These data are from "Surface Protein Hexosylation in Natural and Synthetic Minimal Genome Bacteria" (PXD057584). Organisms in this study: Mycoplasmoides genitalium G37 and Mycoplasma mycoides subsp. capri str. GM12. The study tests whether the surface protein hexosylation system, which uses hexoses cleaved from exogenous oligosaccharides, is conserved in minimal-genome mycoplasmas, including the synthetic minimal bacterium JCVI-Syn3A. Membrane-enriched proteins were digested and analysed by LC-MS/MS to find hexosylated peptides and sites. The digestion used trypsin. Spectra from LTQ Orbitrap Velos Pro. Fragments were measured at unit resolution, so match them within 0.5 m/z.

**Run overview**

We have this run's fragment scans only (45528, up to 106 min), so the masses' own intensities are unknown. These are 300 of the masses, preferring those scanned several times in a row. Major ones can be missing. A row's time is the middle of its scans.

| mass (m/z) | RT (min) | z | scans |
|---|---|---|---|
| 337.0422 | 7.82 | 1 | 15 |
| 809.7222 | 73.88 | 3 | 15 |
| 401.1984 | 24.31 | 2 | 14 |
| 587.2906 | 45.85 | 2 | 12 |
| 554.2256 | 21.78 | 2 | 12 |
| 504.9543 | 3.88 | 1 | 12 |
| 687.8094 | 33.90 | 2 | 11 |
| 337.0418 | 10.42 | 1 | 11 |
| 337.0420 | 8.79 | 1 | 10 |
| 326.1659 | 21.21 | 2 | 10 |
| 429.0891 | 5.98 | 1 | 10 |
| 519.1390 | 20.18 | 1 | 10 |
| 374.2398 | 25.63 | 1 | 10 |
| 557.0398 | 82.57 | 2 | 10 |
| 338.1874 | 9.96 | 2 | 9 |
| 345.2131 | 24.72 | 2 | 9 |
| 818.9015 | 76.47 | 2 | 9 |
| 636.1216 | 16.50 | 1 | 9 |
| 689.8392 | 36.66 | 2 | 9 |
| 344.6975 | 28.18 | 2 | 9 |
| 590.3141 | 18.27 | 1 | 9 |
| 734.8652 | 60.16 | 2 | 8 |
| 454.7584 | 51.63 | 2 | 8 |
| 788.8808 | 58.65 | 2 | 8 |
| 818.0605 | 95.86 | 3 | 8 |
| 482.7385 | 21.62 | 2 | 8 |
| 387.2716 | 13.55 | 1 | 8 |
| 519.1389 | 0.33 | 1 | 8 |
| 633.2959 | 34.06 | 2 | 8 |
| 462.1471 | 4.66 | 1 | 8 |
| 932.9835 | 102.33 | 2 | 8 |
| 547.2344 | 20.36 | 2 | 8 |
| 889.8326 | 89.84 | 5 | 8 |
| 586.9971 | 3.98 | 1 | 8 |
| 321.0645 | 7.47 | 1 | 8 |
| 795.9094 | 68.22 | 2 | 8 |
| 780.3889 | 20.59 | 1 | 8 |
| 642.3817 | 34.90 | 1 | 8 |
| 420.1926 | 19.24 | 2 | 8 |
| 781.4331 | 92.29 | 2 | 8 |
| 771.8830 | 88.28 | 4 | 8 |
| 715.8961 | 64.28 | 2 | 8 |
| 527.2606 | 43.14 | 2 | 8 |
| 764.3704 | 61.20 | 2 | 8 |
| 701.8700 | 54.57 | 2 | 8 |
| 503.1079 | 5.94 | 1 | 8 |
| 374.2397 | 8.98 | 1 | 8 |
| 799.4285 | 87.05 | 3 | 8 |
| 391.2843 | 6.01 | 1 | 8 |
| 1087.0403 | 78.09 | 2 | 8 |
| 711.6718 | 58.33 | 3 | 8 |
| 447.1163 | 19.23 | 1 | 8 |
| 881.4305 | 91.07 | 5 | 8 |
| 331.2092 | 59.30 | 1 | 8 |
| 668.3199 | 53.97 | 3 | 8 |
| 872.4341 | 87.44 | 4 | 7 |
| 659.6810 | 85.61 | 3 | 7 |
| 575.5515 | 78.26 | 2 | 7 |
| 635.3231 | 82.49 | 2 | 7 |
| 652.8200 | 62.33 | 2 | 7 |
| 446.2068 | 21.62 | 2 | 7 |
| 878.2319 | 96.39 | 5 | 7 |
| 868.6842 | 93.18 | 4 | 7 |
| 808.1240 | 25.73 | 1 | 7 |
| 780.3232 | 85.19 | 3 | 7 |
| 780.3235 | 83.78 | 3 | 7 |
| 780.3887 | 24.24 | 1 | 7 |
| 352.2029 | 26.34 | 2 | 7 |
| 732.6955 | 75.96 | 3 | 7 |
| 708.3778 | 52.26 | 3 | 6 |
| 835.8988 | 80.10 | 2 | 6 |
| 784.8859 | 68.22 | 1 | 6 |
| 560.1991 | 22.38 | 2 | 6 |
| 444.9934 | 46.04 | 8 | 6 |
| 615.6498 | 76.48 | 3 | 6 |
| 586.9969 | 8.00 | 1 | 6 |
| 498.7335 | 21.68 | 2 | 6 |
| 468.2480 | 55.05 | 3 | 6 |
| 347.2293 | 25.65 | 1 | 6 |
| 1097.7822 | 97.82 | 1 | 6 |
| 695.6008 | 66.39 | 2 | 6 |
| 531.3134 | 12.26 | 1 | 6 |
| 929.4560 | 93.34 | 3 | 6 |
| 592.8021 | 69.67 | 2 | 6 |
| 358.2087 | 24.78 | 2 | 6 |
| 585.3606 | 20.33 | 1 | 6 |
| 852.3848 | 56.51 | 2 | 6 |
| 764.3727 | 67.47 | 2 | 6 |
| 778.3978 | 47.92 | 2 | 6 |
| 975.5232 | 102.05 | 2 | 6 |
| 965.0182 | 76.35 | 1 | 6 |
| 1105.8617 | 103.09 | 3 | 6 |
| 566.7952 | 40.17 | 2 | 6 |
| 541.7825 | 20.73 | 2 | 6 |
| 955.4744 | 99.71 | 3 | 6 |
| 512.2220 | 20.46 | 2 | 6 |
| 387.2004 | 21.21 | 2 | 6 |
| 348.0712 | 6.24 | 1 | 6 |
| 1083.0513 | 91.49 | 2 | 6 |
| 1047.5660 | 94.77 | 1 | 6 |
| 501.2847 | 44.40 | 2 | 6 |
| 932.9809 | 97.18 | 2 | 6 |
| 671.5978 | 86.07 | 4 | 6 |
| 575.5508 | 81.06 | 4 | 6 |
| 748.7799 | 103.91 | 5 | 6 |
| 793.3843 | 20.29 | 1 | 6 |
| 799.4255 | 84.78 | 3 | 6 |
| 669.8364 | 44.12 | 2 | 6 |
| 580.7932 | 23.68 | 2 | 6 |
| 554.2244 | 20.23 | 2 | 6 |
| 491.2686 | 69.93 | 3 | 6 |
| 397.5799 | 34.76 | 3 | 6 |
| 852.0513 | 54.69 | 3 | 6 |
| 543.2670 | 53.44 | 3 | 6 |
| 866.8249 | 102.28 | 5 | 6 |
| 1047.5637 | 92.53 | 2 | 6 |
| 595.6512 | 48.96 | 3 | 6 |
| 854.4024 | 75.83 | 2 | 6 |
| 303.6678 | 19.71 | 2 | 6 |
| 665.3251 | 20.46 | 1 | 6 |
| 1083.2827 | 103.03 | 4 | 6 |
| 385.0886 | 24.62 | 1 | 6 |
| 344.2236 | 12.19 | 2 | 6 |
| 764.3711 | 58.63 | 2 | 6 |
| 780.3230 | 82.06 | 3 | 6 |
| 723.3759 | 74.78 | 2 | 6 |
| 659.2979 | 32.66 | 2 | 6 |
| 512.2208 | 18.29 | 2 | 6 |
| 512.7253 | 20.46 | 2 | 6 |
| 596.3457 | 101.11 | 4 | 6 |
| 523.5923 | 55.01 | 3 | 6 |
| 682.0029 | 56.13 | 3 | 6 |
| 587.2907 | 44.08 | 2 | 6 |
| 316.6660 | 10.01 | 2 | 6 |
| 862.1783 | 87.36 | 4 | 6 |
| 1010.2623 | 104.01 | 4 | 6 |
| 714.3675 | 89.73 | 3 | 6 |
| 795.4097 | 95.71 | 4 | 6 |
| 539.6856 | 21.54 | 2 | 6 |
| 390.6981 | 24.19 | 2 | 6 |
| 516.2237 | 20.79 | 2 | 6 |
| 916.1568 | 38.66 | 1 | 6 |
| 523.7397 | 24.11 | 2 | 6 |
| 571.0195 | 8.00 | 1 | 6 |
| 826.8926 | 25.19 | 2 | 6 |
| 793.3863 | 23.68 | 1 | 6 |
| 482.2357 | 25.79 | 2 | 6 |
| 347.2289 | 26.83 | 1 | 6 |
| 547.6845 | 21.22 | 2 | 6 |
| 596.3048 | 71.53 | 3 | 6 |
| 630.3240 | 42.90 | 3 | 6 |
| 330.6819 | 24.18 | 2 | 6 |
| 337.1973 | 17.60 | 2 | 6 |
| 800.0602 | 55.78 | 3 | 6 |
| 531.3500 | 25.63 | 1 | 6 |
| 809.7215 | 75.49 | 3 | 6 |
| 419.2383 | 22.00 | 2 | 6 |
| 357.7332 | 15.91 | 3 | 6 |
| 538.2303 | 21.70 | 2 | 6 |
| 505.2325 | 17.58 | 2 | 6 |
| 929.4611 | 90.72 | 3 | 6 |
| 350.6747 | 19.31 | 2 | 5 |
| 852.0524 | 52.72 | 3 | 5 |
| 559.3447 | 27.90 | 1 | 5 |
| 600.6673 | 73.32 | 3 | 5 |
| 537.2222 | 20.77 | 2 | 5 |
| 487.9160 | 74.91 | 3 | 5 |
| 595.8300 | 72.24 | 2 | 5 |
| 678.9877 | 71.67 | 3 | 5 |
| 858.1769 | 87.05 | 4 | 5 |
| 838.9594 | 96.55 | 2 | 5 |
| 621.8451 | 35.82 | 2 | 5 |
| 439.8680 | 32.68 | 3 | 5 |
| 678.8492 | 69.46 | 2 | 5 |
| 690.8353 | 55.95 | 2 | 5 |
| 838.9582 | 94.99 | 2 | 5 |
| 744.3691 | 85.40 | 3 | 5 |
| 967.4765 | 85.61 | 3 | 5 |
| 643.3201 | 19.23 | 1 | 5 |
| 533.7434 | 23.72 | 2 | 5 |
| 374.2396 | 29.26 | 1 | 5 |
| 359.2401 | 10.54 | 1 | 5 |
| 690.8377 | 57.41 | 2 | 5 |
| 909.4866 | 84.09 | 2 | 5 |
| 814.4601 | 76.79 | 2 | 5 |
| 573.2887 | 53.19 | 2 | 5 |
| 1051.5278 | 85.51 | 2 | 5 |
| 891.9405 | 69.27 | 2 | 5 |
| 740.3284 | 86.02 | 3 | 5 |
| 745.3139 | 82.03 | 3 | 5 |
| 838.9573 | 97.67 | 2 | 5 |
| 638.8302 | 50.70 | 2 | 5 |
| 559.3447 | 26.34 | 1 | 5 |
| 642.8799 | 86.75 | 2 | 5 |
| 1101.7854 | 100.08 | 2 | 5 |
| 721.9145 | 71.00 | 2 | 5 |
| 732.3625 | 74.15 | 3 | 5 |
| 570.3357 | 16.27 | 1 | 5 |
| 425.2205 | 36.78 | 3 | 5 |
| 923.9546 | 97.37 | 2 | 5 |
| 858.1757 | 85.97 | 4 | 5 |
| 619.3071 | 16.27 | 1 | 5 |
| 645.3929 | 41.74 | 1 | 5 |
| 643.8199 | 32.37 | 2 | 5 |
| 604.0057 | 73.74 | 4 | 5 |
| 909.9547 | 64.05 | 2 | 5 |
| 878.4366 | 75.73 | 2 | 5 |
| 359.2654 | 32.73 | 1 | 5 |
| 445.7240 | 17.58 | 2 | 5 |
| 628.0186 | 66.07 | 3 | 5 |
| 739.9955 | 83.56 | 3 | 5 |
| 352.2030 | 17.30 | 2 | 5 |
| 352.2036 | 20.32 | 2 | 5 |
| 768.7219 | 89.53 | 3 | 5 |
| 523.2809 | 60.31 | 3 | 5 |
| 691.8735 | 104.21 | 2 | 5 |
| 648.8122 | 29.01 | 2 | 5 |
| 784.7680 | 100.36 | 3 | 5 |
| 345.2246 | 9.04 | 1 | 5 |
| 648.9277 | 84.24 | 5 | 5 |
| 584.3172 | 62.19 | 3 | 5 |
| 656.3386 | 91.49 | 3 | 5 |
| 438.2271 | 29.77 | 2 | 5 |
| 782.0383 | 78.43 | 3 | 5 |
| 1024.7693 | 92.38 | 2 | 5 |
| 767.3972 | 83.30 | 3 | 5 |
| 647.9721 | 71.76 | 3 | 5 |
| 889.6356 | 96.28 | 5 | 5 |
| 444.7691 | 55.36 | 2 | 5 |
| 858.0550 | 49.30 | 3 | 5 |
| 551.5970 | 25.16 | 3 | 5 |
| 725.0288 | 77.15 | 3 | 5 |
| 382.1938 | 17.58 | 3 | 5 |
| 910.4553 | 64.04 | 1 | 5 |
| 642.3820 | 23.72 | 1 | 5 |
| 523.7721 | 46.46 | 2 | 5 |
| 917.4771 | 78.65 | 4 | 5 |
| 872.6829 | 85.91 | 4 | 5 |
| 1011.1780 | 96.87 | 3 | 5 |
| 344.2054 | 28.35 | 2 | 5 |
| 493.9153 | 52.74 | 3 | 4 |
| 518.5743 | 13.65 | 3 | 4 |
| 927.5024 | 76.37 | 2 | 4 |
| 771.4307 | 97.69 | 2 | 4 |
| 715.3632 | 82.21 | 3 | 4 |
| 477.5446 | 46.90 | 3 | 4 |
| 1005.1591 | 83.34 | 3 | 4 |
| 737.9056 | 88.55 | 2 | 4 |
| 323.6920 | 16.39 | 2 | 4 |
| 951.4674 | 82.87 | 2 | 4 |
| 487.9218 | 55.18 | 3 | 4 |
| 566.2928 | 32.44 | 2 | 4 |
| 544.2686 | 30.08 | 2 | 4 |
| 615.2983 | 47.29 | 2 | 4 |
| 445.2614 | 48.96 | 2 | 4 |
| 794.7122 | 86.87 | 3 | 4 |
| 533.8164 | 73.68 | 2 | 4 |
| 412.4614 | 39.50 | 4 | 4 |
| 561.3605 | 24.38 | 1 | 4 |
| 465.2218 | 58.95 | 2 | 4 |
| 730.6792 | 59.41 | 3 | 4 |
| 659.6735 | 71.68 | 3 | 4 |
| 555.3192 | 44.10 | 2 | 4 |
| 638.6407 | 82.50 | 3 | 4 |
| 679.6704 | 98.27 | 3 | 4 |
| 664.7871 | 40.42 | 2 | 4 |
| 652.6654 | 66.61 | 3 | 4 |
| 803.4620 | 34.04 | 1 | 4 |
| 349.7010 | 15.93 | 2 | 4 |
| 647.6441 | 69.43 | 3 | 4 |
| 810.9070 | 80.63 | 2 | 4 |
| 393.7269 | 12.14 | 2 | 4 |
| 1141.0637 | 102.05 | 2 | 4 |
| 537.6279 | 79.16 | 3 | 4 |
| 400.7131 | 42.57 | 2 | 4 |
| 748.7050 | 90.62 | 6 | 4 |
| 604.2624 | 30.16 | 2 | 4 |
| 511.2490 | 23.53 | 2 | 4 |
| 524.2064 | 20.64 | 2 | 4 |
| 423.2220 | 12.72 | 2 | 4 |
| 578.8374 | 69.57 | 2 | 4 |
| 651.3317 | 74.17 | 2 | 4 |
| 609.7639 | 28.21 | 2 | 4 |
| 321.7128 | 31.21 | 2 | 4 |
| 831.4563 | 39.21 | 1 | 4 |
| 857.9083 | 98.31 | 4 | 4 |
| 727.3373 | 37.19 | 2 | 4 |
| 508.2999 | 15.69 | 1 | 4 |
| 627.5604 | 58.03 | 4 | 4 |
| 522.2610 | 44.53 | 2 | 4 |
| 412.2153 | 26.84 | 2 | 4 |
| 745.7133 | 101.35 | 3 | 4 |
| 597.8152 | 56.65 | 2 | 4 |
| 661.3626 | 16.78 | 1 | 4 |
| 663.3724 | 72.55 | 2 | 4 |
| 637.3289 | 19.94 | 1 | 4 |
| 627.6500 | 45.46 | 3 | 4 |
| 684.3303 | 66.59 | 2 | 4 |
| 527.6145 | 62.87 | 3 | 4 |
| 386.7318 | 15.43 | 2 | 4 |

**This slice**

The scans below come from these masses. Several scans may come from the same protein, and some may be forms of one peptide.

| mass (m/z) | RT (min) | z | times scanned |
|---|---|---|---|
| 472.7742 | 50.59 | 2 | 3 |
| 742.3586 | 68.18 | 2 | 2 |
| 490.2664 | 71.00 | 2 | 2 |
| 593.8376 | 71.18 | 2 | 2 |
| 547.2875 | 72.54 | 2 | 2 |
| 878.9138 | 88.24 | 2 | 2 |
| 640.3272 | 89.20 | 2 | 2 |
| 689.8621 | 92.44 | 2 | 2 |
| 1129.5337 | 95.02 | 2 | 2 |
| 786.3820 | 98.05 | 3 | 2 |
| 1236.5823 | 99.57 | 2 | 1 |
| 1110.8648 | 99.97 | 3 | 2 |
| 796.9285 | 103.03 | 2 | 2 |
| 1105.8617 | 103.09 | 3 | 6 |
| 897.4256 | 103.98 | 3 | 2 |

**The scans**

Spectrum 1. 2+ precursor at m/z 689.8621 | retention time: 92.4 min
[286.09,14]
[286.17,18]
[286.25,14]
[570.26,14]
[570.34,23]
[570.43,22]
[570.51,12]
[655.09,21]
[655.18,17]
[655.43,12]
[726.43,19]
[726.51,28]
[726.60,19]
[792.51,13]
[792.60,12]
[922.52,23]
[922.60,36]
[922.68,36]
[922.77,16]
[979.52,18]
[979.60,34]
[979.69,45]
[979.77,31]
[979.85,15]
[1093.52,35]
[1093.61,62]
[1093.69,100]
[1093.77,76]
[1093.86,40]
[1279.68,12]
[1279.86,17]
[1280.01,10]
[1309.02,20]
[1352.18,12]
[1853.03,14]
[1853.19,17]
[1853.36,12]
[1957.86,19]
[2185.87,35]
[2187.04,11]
Match: VWNGPVGVFEFK
P(correct): 90%
From: Phosphoglycerate kinase (pgk, P62415, Mycoplasma mycoides)
Assignments:
* 286.17 = b2
* 570.34 = y4
* 726.51 = y6
* 792.51 = b8-NH3
* 922.68 = y8
* 979.69 = y9
* 1093.69 = y10
* 1279.86 = y11

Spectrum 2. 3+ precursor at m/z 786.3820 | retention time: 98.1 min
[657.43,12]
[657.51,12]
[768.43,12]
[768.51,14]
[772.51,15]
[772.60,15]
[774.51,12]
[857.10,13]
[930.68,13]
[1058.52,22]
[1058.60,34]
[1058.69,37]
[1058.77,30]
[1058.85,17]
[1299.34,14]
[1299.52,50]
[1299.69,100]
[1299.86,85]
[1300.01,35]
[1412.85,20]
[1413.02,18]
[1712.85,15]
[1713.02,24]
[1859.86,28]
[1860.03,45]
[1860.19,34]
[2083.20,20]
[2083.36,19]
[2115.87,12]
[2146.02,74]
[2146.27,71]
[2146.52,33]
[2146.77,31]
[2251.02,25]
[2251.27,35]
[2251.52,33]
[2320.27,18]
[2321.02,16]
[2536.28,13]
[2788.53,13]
Match: VSPTIFEGNIPDEWDGLDAGPK
P(correct): 90%
From: Phosphoglycerate kinase (pgk, P62415, Mycoplasma mycoides)
Assignments:
* 657.51 = y7
* 772.51 = y8
* 774.51 = b7
* 857.10 = y16²⁺
* 930.68 = y17²⁺
* 1058.69 = b10
* 1299.69 = y12
* 1412.85 = y13
* 1713.02 = y16
* 1860.03 = y17

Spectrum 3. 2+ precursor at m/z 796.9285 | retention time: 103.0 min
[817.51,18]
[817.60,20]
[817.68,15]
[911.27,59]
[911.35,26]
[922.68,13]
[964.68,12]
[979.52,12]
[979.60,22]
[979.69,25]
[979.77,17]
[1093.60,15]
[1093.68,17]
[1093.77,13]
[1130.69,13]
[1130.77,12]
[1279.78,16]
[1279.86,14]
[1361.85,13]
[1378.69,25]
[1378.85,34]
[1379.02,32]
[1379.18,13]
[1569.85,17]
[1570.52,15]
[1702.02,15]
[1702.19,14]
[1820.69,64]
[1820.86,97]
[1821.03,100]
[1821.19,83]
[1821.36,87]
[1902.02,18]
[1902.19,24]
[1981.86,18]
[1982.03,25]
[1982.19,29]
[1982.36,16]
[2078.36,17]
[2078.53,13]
Relative to scan 1, the neutral mass is about 214.13 Da heavier. The peaks in common include scan 1's y8, y9, y10 and y11.
Match: TIVWNGPVGVFEFK
P(correct): 90%
From: Phosphoglycerate kinase (pgk, P62415, Mycoplasma mycoides)
Assignments:
* 922.68 = y8
* 979.69 = y9
* 1093.68 = y10
* 1279.78 = y11
* 1361.85 = y12-NH3
* 1378.85 = y12

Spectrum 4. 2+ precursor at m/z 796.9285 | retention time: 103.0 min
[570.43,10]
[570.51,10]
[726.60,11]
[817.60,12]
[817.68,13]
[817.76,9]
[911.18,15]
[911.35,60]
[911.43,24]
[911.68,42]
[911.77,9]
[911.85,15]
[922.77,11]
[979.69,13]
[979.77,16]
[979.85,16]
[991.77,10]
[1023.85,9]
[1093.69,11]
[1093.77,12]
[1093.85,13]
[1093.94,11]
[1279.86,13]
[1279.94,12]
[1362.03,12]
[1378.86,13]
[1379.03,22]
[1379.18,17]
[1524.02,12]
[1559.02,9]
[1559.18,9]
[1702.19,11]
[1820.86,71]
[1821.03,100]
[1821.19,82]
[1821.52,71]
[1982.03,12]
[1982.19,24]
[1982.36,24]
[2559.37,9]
The same precursor as scan 3 and at about the same time. Shared peaks include that scan's y8, y9, y10, y11 and y12.
Match: TIVWNGPVGVFEFK
P(correct): 90%
From: Phosphoglycerate kinase (pgk, P62415, Mycoplasma mycoides)
Assignments:
* 570.43 = y4
* 726.60 = y6
* 922.77 = y8
* 979.77 = y9
* 1023.85 = b10
* 1093.85 = y10
* 1279.86 = y11
* 1362.03 = y12-NH3
* 1379.03 = y12

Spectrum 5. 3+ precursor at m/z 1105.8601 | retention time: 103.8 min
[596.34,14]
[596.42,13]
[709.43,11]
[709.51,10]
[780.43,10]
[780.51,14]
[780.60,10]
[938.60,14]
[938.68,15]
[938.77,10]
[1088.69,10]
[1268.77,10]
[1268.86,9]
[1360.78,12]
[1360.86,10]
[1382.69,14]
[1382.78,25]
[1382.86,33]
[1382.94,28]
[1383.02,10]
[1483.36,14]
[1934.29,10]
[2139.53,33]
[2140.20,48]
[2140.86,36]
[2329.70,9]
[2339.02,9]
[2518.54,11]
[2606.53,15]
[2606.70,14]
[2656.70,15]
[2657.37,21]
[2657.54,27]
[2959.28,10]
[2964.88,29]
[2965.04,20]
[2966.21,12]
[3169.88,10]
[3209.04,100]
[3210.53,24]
Match: SVC(cam)QAIAEQTQN(deam)GAFTLIGGGDSASAAINMGFK
P(correct): 65%
Other possibilities: SVC(cam)QAIAEQTQ(deam)NGAFTLIGGGDSASAAINMGFK (10%); SVC(cam)QAIAEQ(deam)TQNGAFTLIGGGDSASAAINMGFK (5%)
The peaks do not settle the modification site.
From: Phosphoglycerate kinase (pgk, P62415, Mycoplasma mycoides), if the peptide is right
Assignments (best match):
* 596.34 = y5
* 709.43 = y6
* 780.51 = y7
* 938.68 = y9
* 1088.69 = b10
* 1268.77 = y13 or b26²⁺
* 1360.86 = b28²⁺
* 1382.86 = y15
* 1483.36 = b30²⁺
* 1934.29 = b18
* 2657.37 = y27
* 3210.53 = y32-H2O

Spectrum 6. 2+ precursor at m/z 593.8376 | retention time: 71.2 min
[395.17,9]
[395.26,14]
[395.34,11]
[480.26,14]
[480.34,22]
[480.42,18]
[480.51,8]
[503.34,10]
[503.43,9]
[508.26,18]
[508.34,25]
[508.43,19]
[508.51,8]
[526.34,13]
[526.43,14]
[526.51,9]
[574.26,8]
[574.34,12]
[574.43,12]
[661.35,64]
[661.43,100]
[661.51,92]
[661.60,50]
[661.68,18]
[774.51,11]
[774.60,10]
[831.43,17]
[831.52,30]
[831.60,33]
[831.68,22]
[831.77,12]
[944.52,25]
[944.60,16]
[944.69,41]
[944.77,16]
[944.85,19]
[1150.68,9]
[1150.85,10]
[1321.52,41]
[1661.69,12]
Match: ELLGISAIQDK
P(correct): 99%
From: Phosphoglycerate kinase (pgk, P62415, Mycoplasma mycoides)
Assignments:
* 395.26 = b4-H2O
* 503.34 = y4
* 508.34 = b5-H2O
* 526.43 = b5
* 574.34 = y5
* 661.43 = y6
* 774.51 = y7
* 831.60 = y8
* 944.69 = y9

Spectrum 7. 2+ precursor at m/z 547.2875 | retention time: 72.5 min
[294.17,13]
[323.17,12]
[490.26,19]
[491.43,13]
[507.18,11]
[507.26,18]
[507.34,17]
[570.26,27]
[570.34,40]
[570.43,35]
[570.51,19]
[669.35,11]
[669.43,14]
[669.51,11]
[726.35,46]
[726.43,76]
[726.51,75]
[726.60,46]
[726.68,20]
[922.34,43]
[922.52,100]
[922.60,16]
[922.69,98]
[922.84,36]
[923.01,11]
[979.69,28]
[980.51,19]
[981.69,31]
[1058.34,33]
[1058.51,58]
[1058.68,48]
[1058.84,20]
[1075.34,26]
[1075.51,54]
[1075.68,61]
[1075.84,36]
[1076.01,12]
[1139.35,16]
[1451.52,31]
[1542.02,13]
Compared with scan 1, the neutral mass is about 285.15 Da lighter. The peaks in common include that scan's y4, y6, y8 and y9.
Match: NGPVGVFEFK
P(correct): 90%
From: Phosphoglycerate kinase (pgk, P62415, Mycoplasma mycoides)
Assignments:
* 294.17 = y2
* 490.26 = y9²⁺
* 507.26 = b6-NH3
* 570.34 = y4
* 669.43 = y5
* 726.43 = y6
* 922.52 = y8
* 979.69 = y9
* 980.51 = y9 iso1

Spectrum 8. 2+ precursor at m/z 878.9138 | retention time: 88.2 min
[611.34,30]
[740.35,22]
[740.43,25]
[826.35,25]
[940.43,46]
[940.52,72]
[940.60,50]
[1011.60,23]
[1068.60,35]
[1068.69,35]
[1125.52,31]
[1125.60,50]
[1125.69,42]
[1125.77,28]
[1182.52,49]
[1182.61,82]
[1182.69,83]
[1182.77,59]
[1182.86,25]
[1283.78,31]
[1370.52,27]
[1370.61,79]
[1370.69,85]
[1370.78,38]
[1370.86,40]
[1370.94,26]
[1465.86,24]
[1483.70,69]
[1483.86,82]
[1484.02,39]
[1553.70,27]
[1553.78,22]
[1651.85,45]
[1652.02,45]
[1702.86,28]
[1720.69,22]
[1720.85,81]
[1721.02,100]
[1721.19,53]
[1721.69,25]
Match: SWISTGGGASLEFMEGK
P(correct): 99%
From: Phosphoglycerate kinase (pgk, P62415, Mycoplasma mycoides)
Assignments:
* 611.34 = y5
* 740.43 = y6
* 940.52 = y8
* 1011.60 = y9
* 1068.69 = y10
* 1125.60 = y11
* 1182.69 = y12
* 1283.78 = y13
* 1370.69 = y14
* 1465.86 = y15-H2O
* 1483.86 = y15
* 1553.70 = b15

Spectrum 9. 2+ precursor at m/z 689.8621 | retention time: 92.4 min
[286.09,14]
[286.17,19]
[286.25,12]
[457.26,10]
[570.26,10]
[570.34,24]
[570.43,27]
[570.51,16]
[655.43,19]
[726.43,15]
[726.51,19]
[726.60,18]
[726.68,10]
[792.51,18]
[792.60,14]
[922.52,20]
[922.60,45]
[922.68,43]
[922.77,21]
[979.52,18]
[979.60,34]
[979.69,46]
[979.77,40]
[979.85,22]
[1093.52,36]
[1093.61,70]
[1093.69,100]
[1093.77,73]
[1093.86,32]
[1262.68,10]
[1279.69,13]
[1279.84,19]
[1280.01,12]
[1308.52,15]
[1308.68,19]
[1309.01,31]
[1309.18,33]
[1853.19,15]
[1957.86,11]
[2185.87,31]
Same precursor as scan 1 and at about the same time. Shared peaks include that scan's b2, y4, y6, y8, y9, y10 and y11.
Match: VWNGPVGVFEFK
P(correct): 90%
From: Phosphoglycerate kinase (pgk, P62415, Mycoplasma mycoides)
Assignments:
* 286.17 = b2
* 457.26 = b4
* 570.43 = y4
* 726.51 = y6
* 792.51 = b8-NH3
* 922.60 = y8
* 979.69 = y9
* 1093.69 = y10
* 1262.68 = y11-NH3
* 1279.84 = y11

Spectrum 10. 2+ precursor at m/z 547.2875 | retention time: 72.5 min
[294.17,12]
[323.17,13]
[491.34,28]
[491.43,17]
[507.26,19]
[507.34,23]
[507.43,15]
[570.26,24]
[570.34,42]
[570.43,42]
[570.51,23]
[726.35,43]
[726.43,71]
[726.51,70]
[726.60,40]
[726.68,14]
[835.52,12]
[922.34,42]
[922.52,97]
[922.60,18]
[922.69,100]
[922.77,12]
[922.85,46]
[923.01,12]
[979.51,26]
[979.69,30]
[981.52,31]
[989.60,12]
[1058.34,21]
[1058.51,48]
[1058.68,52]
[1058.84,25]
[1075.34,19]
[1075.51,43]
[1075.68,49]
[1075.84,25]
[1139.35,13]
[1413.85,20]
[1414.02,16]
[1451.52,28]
Same precursor as scan 7 and at about the same time. Shared peaks include that scan's y2, y4, y6, y8 and y9.
Match: NGPVGVFEFK
P(correct): 85%
From: Phosphoglycerate kinase (pgk, P62415, Mycoplasma mycoides)
Assignments:
* 294.17 = y2
* 507.34 = b6-NH3
* 570.43 = y4
* 726.43 = y6
* 922.69 = y8
* 979.69 = y9

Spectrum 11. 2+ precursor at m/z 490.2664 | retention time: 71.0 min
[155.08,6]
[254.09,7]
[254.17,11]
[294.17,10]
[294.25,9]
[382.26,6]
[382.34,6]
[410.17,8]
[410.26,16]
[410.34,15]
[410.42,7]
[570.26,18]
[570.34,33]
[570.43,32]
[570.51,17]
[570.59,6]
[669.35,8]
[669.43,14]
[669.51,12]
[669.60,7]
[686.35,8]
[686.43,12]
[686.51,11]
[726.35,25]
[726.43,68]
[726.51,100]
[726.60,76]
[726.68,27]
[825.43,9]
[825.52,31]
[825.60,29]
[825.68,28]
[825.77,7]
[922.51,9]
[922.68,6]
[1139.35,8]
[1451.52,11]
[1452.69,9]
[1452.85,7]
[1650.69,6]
Relative to scan 7, the neutral mass is about 114.04 Da lighter. Shared peaks include scan 7's y2, y4, y5, y6 and y8.
Match: GPVGVFEFK
P(correct): 90%
From: Phosphoglycerate kinase (pgk, P62415, Mycoplasma mycoides)
Assignments:
* 155.08 = b2
* 254.17 = b3
* 294.17 = y2
* 382.34 = a5
* 410.26 = b5
* 570.34 = y4
* 669.43 = y5
* 686.43 = b7
* 726.51 = y6
* 825.52 = y7
* 922.51 = y8

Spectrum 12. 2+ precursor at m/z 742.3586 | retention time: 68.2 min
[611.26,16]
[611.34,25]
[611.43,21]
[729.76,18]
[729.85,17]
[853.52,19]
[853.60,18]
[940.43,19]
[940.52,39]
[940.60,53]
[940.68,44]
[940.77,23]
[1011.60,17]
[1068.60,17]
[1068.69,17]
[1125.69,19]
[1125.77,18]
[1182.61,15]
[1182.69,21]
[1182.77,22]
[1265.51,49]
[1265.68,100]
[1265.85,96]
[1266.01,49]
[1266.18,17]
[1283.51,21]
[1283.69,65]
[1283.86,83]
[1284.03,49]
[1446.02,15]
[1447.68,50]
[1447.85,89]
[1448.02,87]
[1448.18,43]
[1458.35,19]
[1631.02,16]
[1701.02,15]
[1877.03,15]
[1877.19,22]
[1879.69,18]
Relative to scan 8, the neutral mass is about 273.11 Da lighter. Recurring here: that scan's y5, y8, y9, y10, y11, y12 and y13.
Match: ISTGGGASLEFMEGK
P(correct): 90%
From: Phosphoglycerate kinase (pgk, P62415, Mycoplasma mycoides)
Assignments:
* 611.34 = y5
* 853.52 = y7
* 940.60 = y8
* 1011.60 = y9
* 1068.69 = y10
* 1125.69 = y11
* 1182.77 = y12
* 1283.86 = y13

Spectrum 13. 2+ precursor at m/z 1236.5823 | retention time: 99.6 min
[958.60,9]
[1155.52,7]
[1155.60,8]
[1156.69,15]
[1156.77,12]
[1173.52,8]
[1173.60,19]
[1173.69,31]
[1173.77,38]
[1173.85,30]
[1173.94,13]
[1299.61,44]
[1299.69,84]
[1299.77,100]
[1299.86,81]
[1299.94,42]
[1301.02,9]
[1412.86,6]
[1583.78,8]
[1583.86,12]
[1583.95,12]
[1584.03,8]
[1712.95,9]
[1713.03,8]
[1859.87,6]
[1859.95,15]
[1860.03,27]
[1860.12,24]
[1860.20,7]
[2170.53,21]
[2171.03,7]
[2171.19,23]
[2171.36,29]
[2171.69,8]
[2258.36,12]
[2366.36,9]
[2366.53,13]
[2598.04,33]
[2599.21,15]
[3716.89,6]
Against scan 2, this peptide measures about 115.03 Da heavier. Shared peaks include scan 2's y12, y13, y16 and y17. Moved by the same mass: that scan's b10 to 1173.77 (b11 here).
Match: DVSPTIFEGNIPDEWDGLDAGPK
P(correct): 90%
From: Phosphoglycerate kinase (pgk, P62415, Mycoplasma mycoides)
Assignments:
* 958.60 = y9
* 1155.60 = b11-H2O
* 1156.69 = b11-NH3
* 1173.77 = b11
* 1299.77 = y12
* 1412.86 = y13
* 1583.86 = y15
* 1712.95 = y16
* 1860.03 = y17
* 2171.19 = y20
* 2258.36 = y21

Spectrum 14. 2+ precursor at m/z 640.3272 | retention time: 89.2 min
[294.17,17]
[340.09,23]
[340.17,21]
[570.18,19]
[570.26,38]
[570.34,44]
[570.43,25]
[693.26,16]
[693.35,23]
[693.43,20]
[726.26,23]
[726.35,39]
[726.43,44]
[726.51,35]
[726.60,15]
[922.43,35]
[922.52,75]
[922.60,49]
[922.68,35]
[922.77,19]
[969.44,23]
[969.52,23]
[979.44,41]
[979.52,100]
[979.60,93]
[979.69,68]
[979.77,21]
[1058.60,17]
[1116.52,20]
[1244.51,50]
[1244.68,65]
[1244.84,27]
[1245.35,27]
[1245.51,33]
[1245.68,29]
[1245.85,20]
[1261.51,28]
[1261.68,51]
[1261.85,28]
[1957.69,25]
Compared with scan 1, the neutral mass is about 99.07 Da lighter. Shared peaks include scan 1's y4, y6, y8 and y9.
Match: WNGPVGVFEFK
P(correct): 99%
From: Phosphoglycerate kinase (pgk, P62415, Mycoplasma mycoides)
Assignments:
* 294.17 = y2
* 340.09 = b3-H2O
* 570.34 = y4
* 693.35 = b7-NH3
* 726.43 = y6
* 922.52 = y8
* 969.52 = b9-NH3
* 979.52 = y9
* 1116.52 = b10-NH3

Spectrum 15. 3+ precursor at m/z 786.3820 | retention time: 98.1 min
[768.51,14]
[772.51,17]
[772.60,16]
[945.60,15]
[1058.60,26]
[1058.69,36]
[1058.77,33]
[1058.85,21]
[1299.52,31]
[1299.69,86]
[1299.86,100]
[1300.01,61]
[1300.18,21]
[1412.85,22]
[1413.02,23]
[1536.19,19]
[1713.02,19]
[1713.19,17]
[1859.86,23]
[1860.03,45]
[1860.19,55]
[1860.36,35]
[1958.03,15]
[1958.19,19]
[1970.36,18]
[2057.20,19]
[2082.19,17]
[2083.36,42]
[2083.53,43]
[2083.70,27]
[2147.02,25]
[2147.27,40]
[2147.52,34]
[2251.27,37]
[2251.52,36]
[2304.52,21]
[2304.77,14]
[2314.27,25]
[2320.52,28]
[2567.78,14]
The same precursor as scan 2 and at about the same time. The peaks in common include that scan's b10, y8, y12, y13, y16 and y17.
Match: VSPTIFEGNIPDEWDGLDAGPK
P(correct): 50%
From: Phosphoglycerate kinase (pgk, P62415, Mycoplasma mycoides), if the peptide is right
Assignments:
* 772.51 = y8
* 945.60 = b9
* 1058.69 = b10
* 1299.86 = y12
* 1413.02 = y13
* 1713.02 = y16
* 1860.19 = y17
* 2057.20 = b19

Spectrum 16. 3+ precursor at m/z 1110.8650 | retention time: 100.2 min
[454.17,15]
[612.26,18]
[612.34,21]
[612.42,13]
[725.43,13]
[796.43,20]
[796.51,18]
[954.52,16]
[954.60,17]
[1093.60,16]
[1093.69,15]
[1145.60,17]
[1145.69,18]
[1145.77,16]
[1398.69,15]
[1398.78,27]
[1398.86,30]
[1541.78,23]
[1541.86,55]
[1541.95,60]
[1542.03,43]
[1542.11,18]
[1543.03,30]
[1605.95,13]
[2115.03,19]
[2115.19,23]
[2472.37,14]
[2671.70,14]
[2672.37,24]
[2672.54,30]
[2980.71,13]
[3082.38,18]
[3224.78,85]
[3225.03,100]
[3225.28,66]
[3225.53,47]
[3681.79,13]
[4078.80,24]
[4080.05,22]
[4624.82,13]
Match: SVC(cam)QAIAEQTQNGAFTLIGGGDSASAAINM(ox)GFK
P(correct): 90%
From: Phosphoglycerate kinase (pgk, P62415, Mycoplasma mycoides)
Assignments:
* 612.34 = y5
* 725.43 = y6
* 796.43 = y7
* 954.60 = y9
* 1398.86 = y15
* 1605.95 = b15
* 2115.19 = y22
* 2472.37 = y25
* 2672.54 = y27
* 2980.71 = b30
* 3225.53 = y32-H2O

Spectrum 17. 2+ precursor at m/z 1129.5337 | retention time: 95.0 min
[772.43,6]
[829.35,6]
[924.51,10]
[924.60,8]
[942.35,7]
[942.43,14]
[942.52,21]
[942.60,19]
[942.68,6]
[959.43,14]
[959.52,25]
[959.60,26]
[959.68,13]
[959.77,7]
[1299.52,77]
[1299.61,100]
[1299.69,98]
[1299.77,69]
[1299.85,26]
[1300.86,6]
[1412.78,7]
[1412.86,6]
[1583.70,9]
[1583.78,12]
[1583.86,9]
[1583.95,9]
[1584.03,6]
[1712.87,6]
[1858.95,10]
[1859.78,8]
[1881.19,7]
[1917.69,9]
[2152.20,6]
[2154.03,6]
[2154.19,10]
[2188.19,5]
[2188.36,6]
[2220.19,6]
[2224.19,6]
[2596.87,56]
Relative to scan 2, this peptide measures about 99.07 Da lighter. Recurring here: scan 2's y8, y12, y13 and y16. Shifted by that mass: that scan's b10 to 959.60 (b9 here).
Match: SPTIFEGNIPDEWDGLDAGPK
P(correct): 90%
From: Phosphoglycerate kinase (pgk, P62415, Mycoplasma mycoides)
Assignments:
* 772.43 = y8
* 829.35 = b8-NH3
* 942.52 = b9-NH3
* 959.60 = b9
* 1299.61 = y12
* 1412.78 = y13
* 1583.78 = y15
* 1712.87 = y16
* 1858.95 = a17
* 2154.19 = y20-NH3

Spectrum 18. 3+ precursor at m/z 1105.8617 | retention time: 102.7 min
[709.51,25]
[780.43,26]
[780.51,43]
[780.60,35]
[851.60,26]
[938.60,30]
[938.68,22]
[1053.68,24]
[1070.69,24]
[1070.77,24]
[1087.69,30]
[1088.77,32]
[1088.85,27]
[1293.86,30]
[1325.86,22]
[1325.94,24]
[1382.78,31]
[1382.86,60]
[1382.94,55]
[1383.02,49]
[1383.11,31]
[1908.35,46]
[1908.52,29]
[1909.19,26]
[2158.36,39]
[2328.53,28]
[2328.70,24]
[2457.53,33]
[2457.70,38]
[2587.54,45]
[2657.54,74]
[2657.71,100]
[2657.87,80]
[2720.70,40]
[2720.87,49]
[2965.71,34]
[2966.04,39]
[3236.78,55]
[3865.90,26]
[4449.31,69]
Against scan 16, this peptide measures about 15.01 Da lighter. Shifted by that mass: that scan's b30 to 2965.71, y25 to 2457.53, y27 to 2657.71.
Match: SVC(cam)QAIAEQTQN(deam)GAFTLIGGGDSASAAINMGFK
P(correct): 55%
Other possibilities: SVC(cam)QAIAEQTQNGAFTLIGGGDSASAAINMGFK picked at isotope +1 (20%); SVC(cam)QAIAEQTQ(deam)NGAFTLIGGGDSASAAINMGFK (10%)
From: Phosphoglycerate kinase (pgk, P62415, Mycoplasma mycoides)
Assignments (best match):
* 709.51 = y6
* 780.51 = y7
* 851.60 = y8
* 938.60 = y9
* 1070.69 = b10-H2O
* 1088.77 = b10
* 1293.86 = y26²⁺
* 1325.94 = y14
* 1382.86 = y15
* 2457.53 = y25
* 2657.71 = y27
* 2720.70 = b28
* 2965.71 = b30

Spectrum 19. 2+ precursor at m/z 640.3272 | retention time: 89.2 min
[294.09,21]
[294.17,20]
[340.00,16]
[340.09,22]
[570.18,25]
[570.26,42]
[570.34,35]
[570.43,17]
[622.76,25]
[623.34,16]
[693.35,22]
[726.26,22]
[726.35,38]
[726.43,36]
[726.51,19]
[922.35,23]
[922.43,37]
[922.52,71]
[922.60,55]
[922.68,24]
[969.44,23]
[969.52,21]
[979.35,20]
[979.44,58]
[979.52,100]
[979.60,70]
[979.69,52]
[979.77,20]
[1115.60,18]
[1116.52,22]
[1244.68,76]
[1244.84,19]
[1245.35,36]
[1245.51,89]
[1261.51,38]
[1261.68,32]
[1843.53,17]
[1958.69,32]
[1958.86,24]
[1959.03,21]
Same precursor as scan 14 and at about the same time. Shared peaks include that scan's y2, y4, y6, y8 and y9.
Match: WNGPVGVFEFK
P(correct): 99%
From: Phosphoglycerate kinase (pgk, P62415, Mycoplasma mycoides)
Assignments:
* 294.09 = y2
* 340.09 = b3-H2O
* 570.26 = y4
* 693.35 = b7-NH3
* 726.35 = y6
* 922.52 = y8
* 969.44 = b9-NH3
* 979.52 = y9
* 1115.60 = b10-H2O
* 1116.52 = b10-NH3

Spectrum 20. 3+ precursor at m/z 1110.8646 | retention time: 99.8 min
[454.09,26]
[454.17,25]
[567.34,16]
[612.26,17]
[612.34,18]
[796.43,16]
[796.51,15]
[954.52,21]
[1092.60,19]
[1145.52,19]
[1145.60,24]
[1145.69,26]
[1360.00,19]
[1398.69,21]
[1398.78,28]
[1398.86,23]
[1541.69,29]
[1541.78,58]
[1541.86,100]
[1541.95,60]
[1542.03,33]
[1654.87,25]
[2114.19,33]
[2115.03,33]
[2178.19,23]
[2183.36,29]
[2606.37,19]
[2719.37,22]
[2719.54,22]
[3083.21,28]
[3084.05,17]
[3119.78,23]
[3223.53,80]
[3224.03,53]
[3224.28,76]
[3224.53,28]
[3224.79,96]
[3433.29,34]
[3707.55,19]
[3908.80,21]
The same precursor as scan 16 and at about the same time. The peaks in common include scan 16's y5, y7, y9 and y15.
Match: SVC(cam)QAIAEQTQNGAFTLIGGGDSASAAINM(ox)GFK
P(correct): 60%
From: Phosphoglycerate kinase (pgk, P62415, Mycoplasma mycoides), if the peptide is right
Assignments:
* 612.34 = y5
* 796.43 = y7
* 954.52 = y9
* 1360.00 = b28²⁺ or a13
* 1398.78 = y15
* 2606.37 = b27
* 2719.54 = b28

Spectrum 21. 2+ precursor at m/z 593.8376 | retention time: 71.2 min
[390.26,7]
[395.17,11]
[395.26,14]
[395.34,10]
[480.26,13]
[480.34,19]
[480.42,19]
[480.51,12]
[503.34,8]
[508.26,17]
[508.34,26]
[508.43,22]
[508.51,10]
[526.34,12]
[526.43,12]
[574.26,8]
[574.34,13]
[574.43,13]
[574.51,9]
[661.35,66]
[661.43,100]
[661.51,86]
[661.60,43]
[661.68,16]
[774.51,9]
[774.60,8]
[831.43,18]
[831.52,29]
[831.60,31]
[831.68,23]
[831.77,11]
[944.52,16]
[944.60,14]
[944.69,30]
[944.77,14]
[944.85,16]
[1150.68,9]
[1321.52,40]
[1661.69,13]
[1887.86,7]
Same precursor as scan 6 and at about the same time. The peaks in common include that scan's b5, y4, y5, y6, y7, y8 and y9.
Match: ELLGISAIQDK
P(correct): 99%
From: Phosphoglycerate kinase (pgk, P62415, Mycoplasma mycoides)
Assignments:
* 390.26 = y3
* 395.26 = b4-H2O
* 503.34 = y4
* 508.34 = b5-H2O
* 526.43 = b5
* 574.43 = y5
* 661.43 = y6
* 774.51 = y7
* 831.60 = y8
* 944.69 = y9

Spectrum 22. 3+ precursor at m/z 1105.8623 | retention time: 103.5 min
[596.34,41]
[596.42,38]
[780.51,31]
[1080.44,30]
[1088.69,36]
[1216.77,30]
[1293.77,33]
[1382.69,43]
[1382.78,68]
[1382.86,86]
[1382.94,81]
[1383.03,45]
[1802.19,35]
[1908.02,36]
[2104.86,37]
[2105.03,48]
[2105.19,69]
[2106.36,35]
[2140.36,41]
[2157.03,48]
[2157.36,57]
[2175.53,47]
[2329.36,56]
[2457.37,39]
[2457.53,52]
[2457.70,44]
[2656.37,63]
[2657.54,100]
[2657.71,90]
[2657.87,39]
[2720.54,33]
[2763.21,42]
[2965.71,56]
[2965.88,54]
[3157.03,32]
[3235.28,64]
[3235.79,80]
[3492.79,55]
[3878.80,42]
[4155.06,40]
Match: SVC(cam)QAIAEQTQN(deam)GAFTLIGGGDSASAAINMGFK
P(correct): 45%
Other possibilities: SVC(cam)QAIAEQTQNGAFTLIGGGDSASAAINMGFK picked at isotope +1 (20%)
The extra dalton could be deamidation or an isotope peak.
From: Phosphoglycerate kinase (pgk, P62415, Mycoplasma mycoides), if the peptide is right
Assignments (best match):
* 596.34 = y5
* 780.51 = y7
* 1088.69 = b10
* 1216.77 = b11
* 1293.77 = y26²⁺
* 1382.86 = y15
* 2105.19 = b21
* 2106.36 = b21 iso1
* 2329.36 = y24
* 2457.53 = y25
* 2657.71 = y27
* 2720.54 = b28
* 2965.71 = b30

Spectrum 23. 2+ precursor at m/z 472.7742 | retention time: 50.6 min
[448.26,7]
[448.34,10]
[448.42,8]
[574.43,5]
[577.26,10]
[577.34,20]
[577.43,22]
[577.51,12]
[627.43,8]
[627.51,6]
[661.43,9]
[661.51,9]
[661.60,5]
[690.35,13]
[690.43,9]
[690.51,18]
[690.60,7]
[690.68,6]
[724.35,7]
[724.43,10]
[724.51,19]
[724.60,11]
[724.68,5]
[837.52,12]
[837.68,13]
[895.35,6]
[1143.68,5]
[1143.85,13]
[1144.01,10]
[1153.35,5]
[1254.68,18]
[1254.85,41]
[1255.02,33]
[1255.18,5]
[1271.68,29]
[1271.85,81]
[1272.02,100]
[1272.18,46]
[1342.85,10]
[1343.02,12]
Match: LGISAIQDK
P(correct): 60%
From: Phosphoglycerate kinase (pgk, P62415, Mycoplasma mycoides), if the peptide is right
Assignments:
* 574.43 = y5
* 661.43 = y6

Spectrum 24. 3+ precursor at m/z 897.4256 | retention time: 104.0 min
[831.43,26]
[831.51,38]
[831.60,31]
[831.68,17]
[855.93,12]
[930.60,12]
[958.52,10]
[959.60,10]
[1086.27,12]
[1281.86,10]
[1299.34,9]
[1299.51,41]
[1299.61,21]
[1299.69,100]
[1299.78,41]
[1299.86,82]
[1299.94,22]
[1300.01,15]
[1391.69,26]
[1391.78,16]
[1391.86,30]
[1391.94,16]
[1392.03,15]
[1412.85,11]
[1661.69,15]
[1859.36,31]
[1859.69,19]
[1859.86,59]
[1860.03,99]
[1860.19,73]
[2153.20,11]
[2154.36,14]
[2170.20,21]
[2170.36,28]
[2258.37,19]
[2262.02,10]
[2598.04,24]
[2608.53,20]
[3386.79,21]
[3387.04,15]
Compared with scan 13, this peptide measures about 218.10 Da heavier. The peaks in common include that scan's y9, y12, y13, y17 and y21. Shifted by that mass: scan 13's b11 to 1391.86 (b13 here).
Match: FADVSPTIFEGNIPDEWDGLDAGPK
P(correct): 90%
From: Phosphoglycerate kinase (pgk, P62415, Mycoplasma mycoides)
Assignments:
* 831.51 = b8
* 930.60 = y17²⁺
* 958.52 = y9
* 1086.27 = y20²⁺
* 1299.69 = y12
* 1391.86 = b13
* 1412.85 = y13
* 1860.03 = y17
* 2153.20 = y20-H2O
* 2154.36 = y20-H2O iso1
* 2258.37 = y21

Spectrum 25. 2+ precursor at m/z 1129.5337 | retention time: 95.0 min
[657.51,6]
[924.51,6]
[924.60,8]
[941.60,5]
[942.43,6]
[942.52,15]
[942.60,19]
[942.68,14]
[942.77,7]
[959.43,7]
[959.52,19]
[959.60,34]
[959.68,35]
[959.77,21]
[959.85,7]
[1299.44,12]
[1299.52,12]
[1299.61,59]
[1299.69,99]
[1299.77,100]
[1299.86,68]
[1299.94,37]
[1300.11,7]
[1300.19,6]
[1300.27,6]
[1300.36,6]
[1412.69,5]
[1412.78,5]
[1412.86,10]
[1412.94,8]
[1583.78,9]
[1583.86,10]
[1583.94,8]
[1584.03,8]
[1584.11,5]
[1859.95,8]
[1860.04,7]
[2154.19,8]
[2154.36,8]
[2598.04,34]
The same precursor as scan 17 and at about the same time. Recurring here: that scan's b9, y12, y13 and y15.
Match: SPTIFEGNIPDEWDGLDAGPK
P(correct): 90%
From: Phosphoglycerate kinase (pgk, P62415, Mycoplasma mycoides)
Assignments:
* 942.60 = b9-NH3
* 959.68 = b9
* 1299.77 = y12
* 1412.86 = y13
* 1583.86 = y15
* 1859.95 = y17
* 2154.19 = y20-NH3

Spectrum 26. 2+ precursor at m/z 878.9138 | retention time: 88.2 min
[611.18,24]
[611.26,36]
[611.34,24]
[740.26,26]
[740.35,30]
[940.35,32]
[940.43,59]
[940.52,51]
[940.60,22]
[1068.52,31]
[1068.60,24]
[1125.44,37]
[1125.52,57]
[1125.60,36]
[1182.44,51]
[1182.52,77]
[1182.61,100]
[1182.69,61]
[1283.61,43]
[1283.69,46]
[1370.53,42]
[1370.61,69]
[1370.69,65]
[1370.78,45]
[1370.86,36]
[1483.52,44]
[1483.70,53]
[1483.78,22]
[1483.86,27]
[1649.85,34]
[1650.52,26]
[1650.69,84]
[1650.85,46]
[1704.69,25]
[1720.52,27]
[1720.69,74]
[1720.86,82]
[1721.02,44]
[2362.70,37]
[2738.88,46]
Same precursor as scan 8 and at about the same time. The peaks in common include that scan's y6, y8, y10, y11, y12, y13, y14 and y15.
Match: SWISTGGGASLEFMEGK
P(correct): 99%
From: Phosphoglycerate kinase (pgk, P62415, Mycoplasma mycoides)
Assignments:
* 611.26 = y5
* 740.35 = y6
* 940.43 = y8
* 1068.52 = y10
* 1125.52 = y11
* 1182.61 = y12
* 1283.69 = y13
* 1370.61 = y14
* 1483.70 = y15

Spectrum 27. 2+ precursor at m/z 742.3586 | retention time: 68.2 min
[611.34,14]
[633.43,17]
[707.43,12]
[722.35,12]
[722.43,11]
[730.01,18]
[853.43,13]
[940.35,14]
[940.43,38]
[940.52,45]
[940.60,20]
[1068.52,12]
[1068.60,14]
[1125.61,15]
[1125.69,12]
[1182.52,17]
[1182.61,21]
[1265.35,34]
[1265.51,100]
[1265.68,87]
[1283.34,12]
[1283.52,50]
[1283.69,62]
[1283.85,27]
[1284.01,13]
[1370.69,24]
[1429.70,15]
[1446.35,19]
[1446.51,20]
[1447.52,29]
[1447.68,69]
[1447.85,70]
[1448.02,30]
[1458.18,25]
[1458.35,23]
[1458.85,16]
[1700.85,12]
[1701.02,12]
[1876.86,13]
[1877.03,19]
The same precursor as scan 12 and at about the same time. The peaks in common include scan 12's y5, y7, y8, y10, y11, y12 and y13.
Match: ISTGGGASLEFMEGK
P(correct): 99%
From: Phosphoglycerate kinase (pgk, P62415, Mycoplasma mycoides)
Assignments:
* 611.34 = y5
* 633.43 = y13-H2O²⁺
* 722.35 = y6-H2O
* 853.43 = y7
* 940.52 = y8
* 1068.60 = y10
* 1125.61 = y11
* 1182.61 = y12
* 1283.69 = y13
* 1370.69 = y14

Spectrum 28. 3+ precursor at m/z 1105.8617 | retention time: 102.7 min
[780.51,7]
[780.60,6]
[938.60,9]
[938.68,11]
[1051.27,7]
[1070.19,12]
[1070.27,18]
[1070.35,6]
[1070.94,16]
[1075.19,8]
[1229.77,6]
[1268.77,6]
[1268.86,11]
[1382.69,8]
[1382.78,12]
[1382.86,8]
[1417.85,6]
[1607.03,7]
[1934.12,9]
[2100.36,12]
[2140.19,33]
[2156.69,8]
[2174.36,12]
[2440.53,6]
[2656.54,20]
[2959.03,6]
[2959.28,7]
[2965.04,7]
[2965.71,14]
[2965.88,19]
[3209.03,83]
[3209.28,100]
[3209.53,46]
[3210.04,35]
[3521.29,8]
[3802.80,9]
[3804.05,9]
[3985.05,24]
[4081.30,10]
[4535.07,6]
Match: SVC(cam)QAIAEQTQN(deam)GAFTLIGGGDSASAAINMGFK
P(correct): 40%
Other possibilities: SVC(cam)QAIAEQTQ(deam)NGAFTLIGGGDSASAAINMGFK (5%)
The peaks do not settle the modification site.
From: Phosphoglycerate kinase (pgk, P62415, Mycoplasma mycoides), if the peptide is right
Assignments (best match):
* 780.51 = y7
* 938.68 = y9
* 1268.86 = y13 or b26²⁺
* 1382.78 = y15
* 1417.85 = b29²⁺
* 1607.03 = b15
* 1934.12 = b18
* 2100.36 = y22
* 2440.53 = y25-NH3
* 2965.71 = b30

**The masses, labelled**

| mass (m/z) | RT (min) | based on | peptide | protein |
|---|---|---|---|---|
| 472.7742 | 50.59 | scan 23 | LGISAIQDK (uncertain) | pgk, if the peptide is right |
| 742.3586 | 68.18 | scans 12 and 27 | ISTGGGASLEFMEGK | pgk |
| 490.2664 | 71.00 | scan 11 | GPVGVFEFK | pgk |
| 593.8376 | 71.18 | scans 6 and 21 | ELLGISAIQDK | pgk |
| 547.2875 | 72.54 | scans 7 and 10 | NGPVGVFEFK | pgk |
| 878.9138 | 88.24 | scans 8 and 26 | SWISTGGGASLEFMEGK | pgk |
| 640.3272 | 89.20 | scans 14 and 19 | WNGPVGVFEFK | pgk |
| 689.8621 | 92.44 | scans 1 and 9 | VWNGPVGVFEFK | pgk |
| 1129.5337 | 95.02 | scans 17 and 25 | SPTIFEGNIPDEWDGLDAGPK | pgk |
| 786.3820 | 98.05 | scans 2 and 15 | VSPTIFEGNIPDEWDGLDAGPK | pgk |
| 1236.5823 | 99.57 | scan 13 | DVSPTIFEGNIPDEWDGLDAGPK | pgk |
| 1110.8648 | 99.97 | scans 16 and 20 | SVC(cam)QAIAEQTQNGAFTLIGGGDSASAAINM(ox)GFK | pgk |
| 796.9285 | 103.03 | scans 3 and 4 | TIVWNGPVGVFEFK | pgk |
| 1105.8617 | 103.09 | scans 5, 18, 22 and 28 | SVC(cam)QAIAEQTQN(deam)GAFTLIGGGDSASAAINMGFK (uncertain) | pgk, if the peptide is right |
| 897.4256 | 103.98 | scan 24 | FADVSPTIFEGNIPDEWDGLDAGPK | pgk |

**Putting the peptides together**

- Scans 1, 2, 3, 4, 6, 7, 8, 9, 10, 11, 12, 13, 14, 16, 17, 18, 19, 21, 24, 25, 26 and 27: 13 peptides of Phosphoglycerate kinase (pgk, P62415, Mycoplasma mycoides). These scans cover residues 282-306, 320-333, 341-373 and 377-404 of its 404 residues. Scans 5, 15, 20, 22, 23 and 28 may belong here too.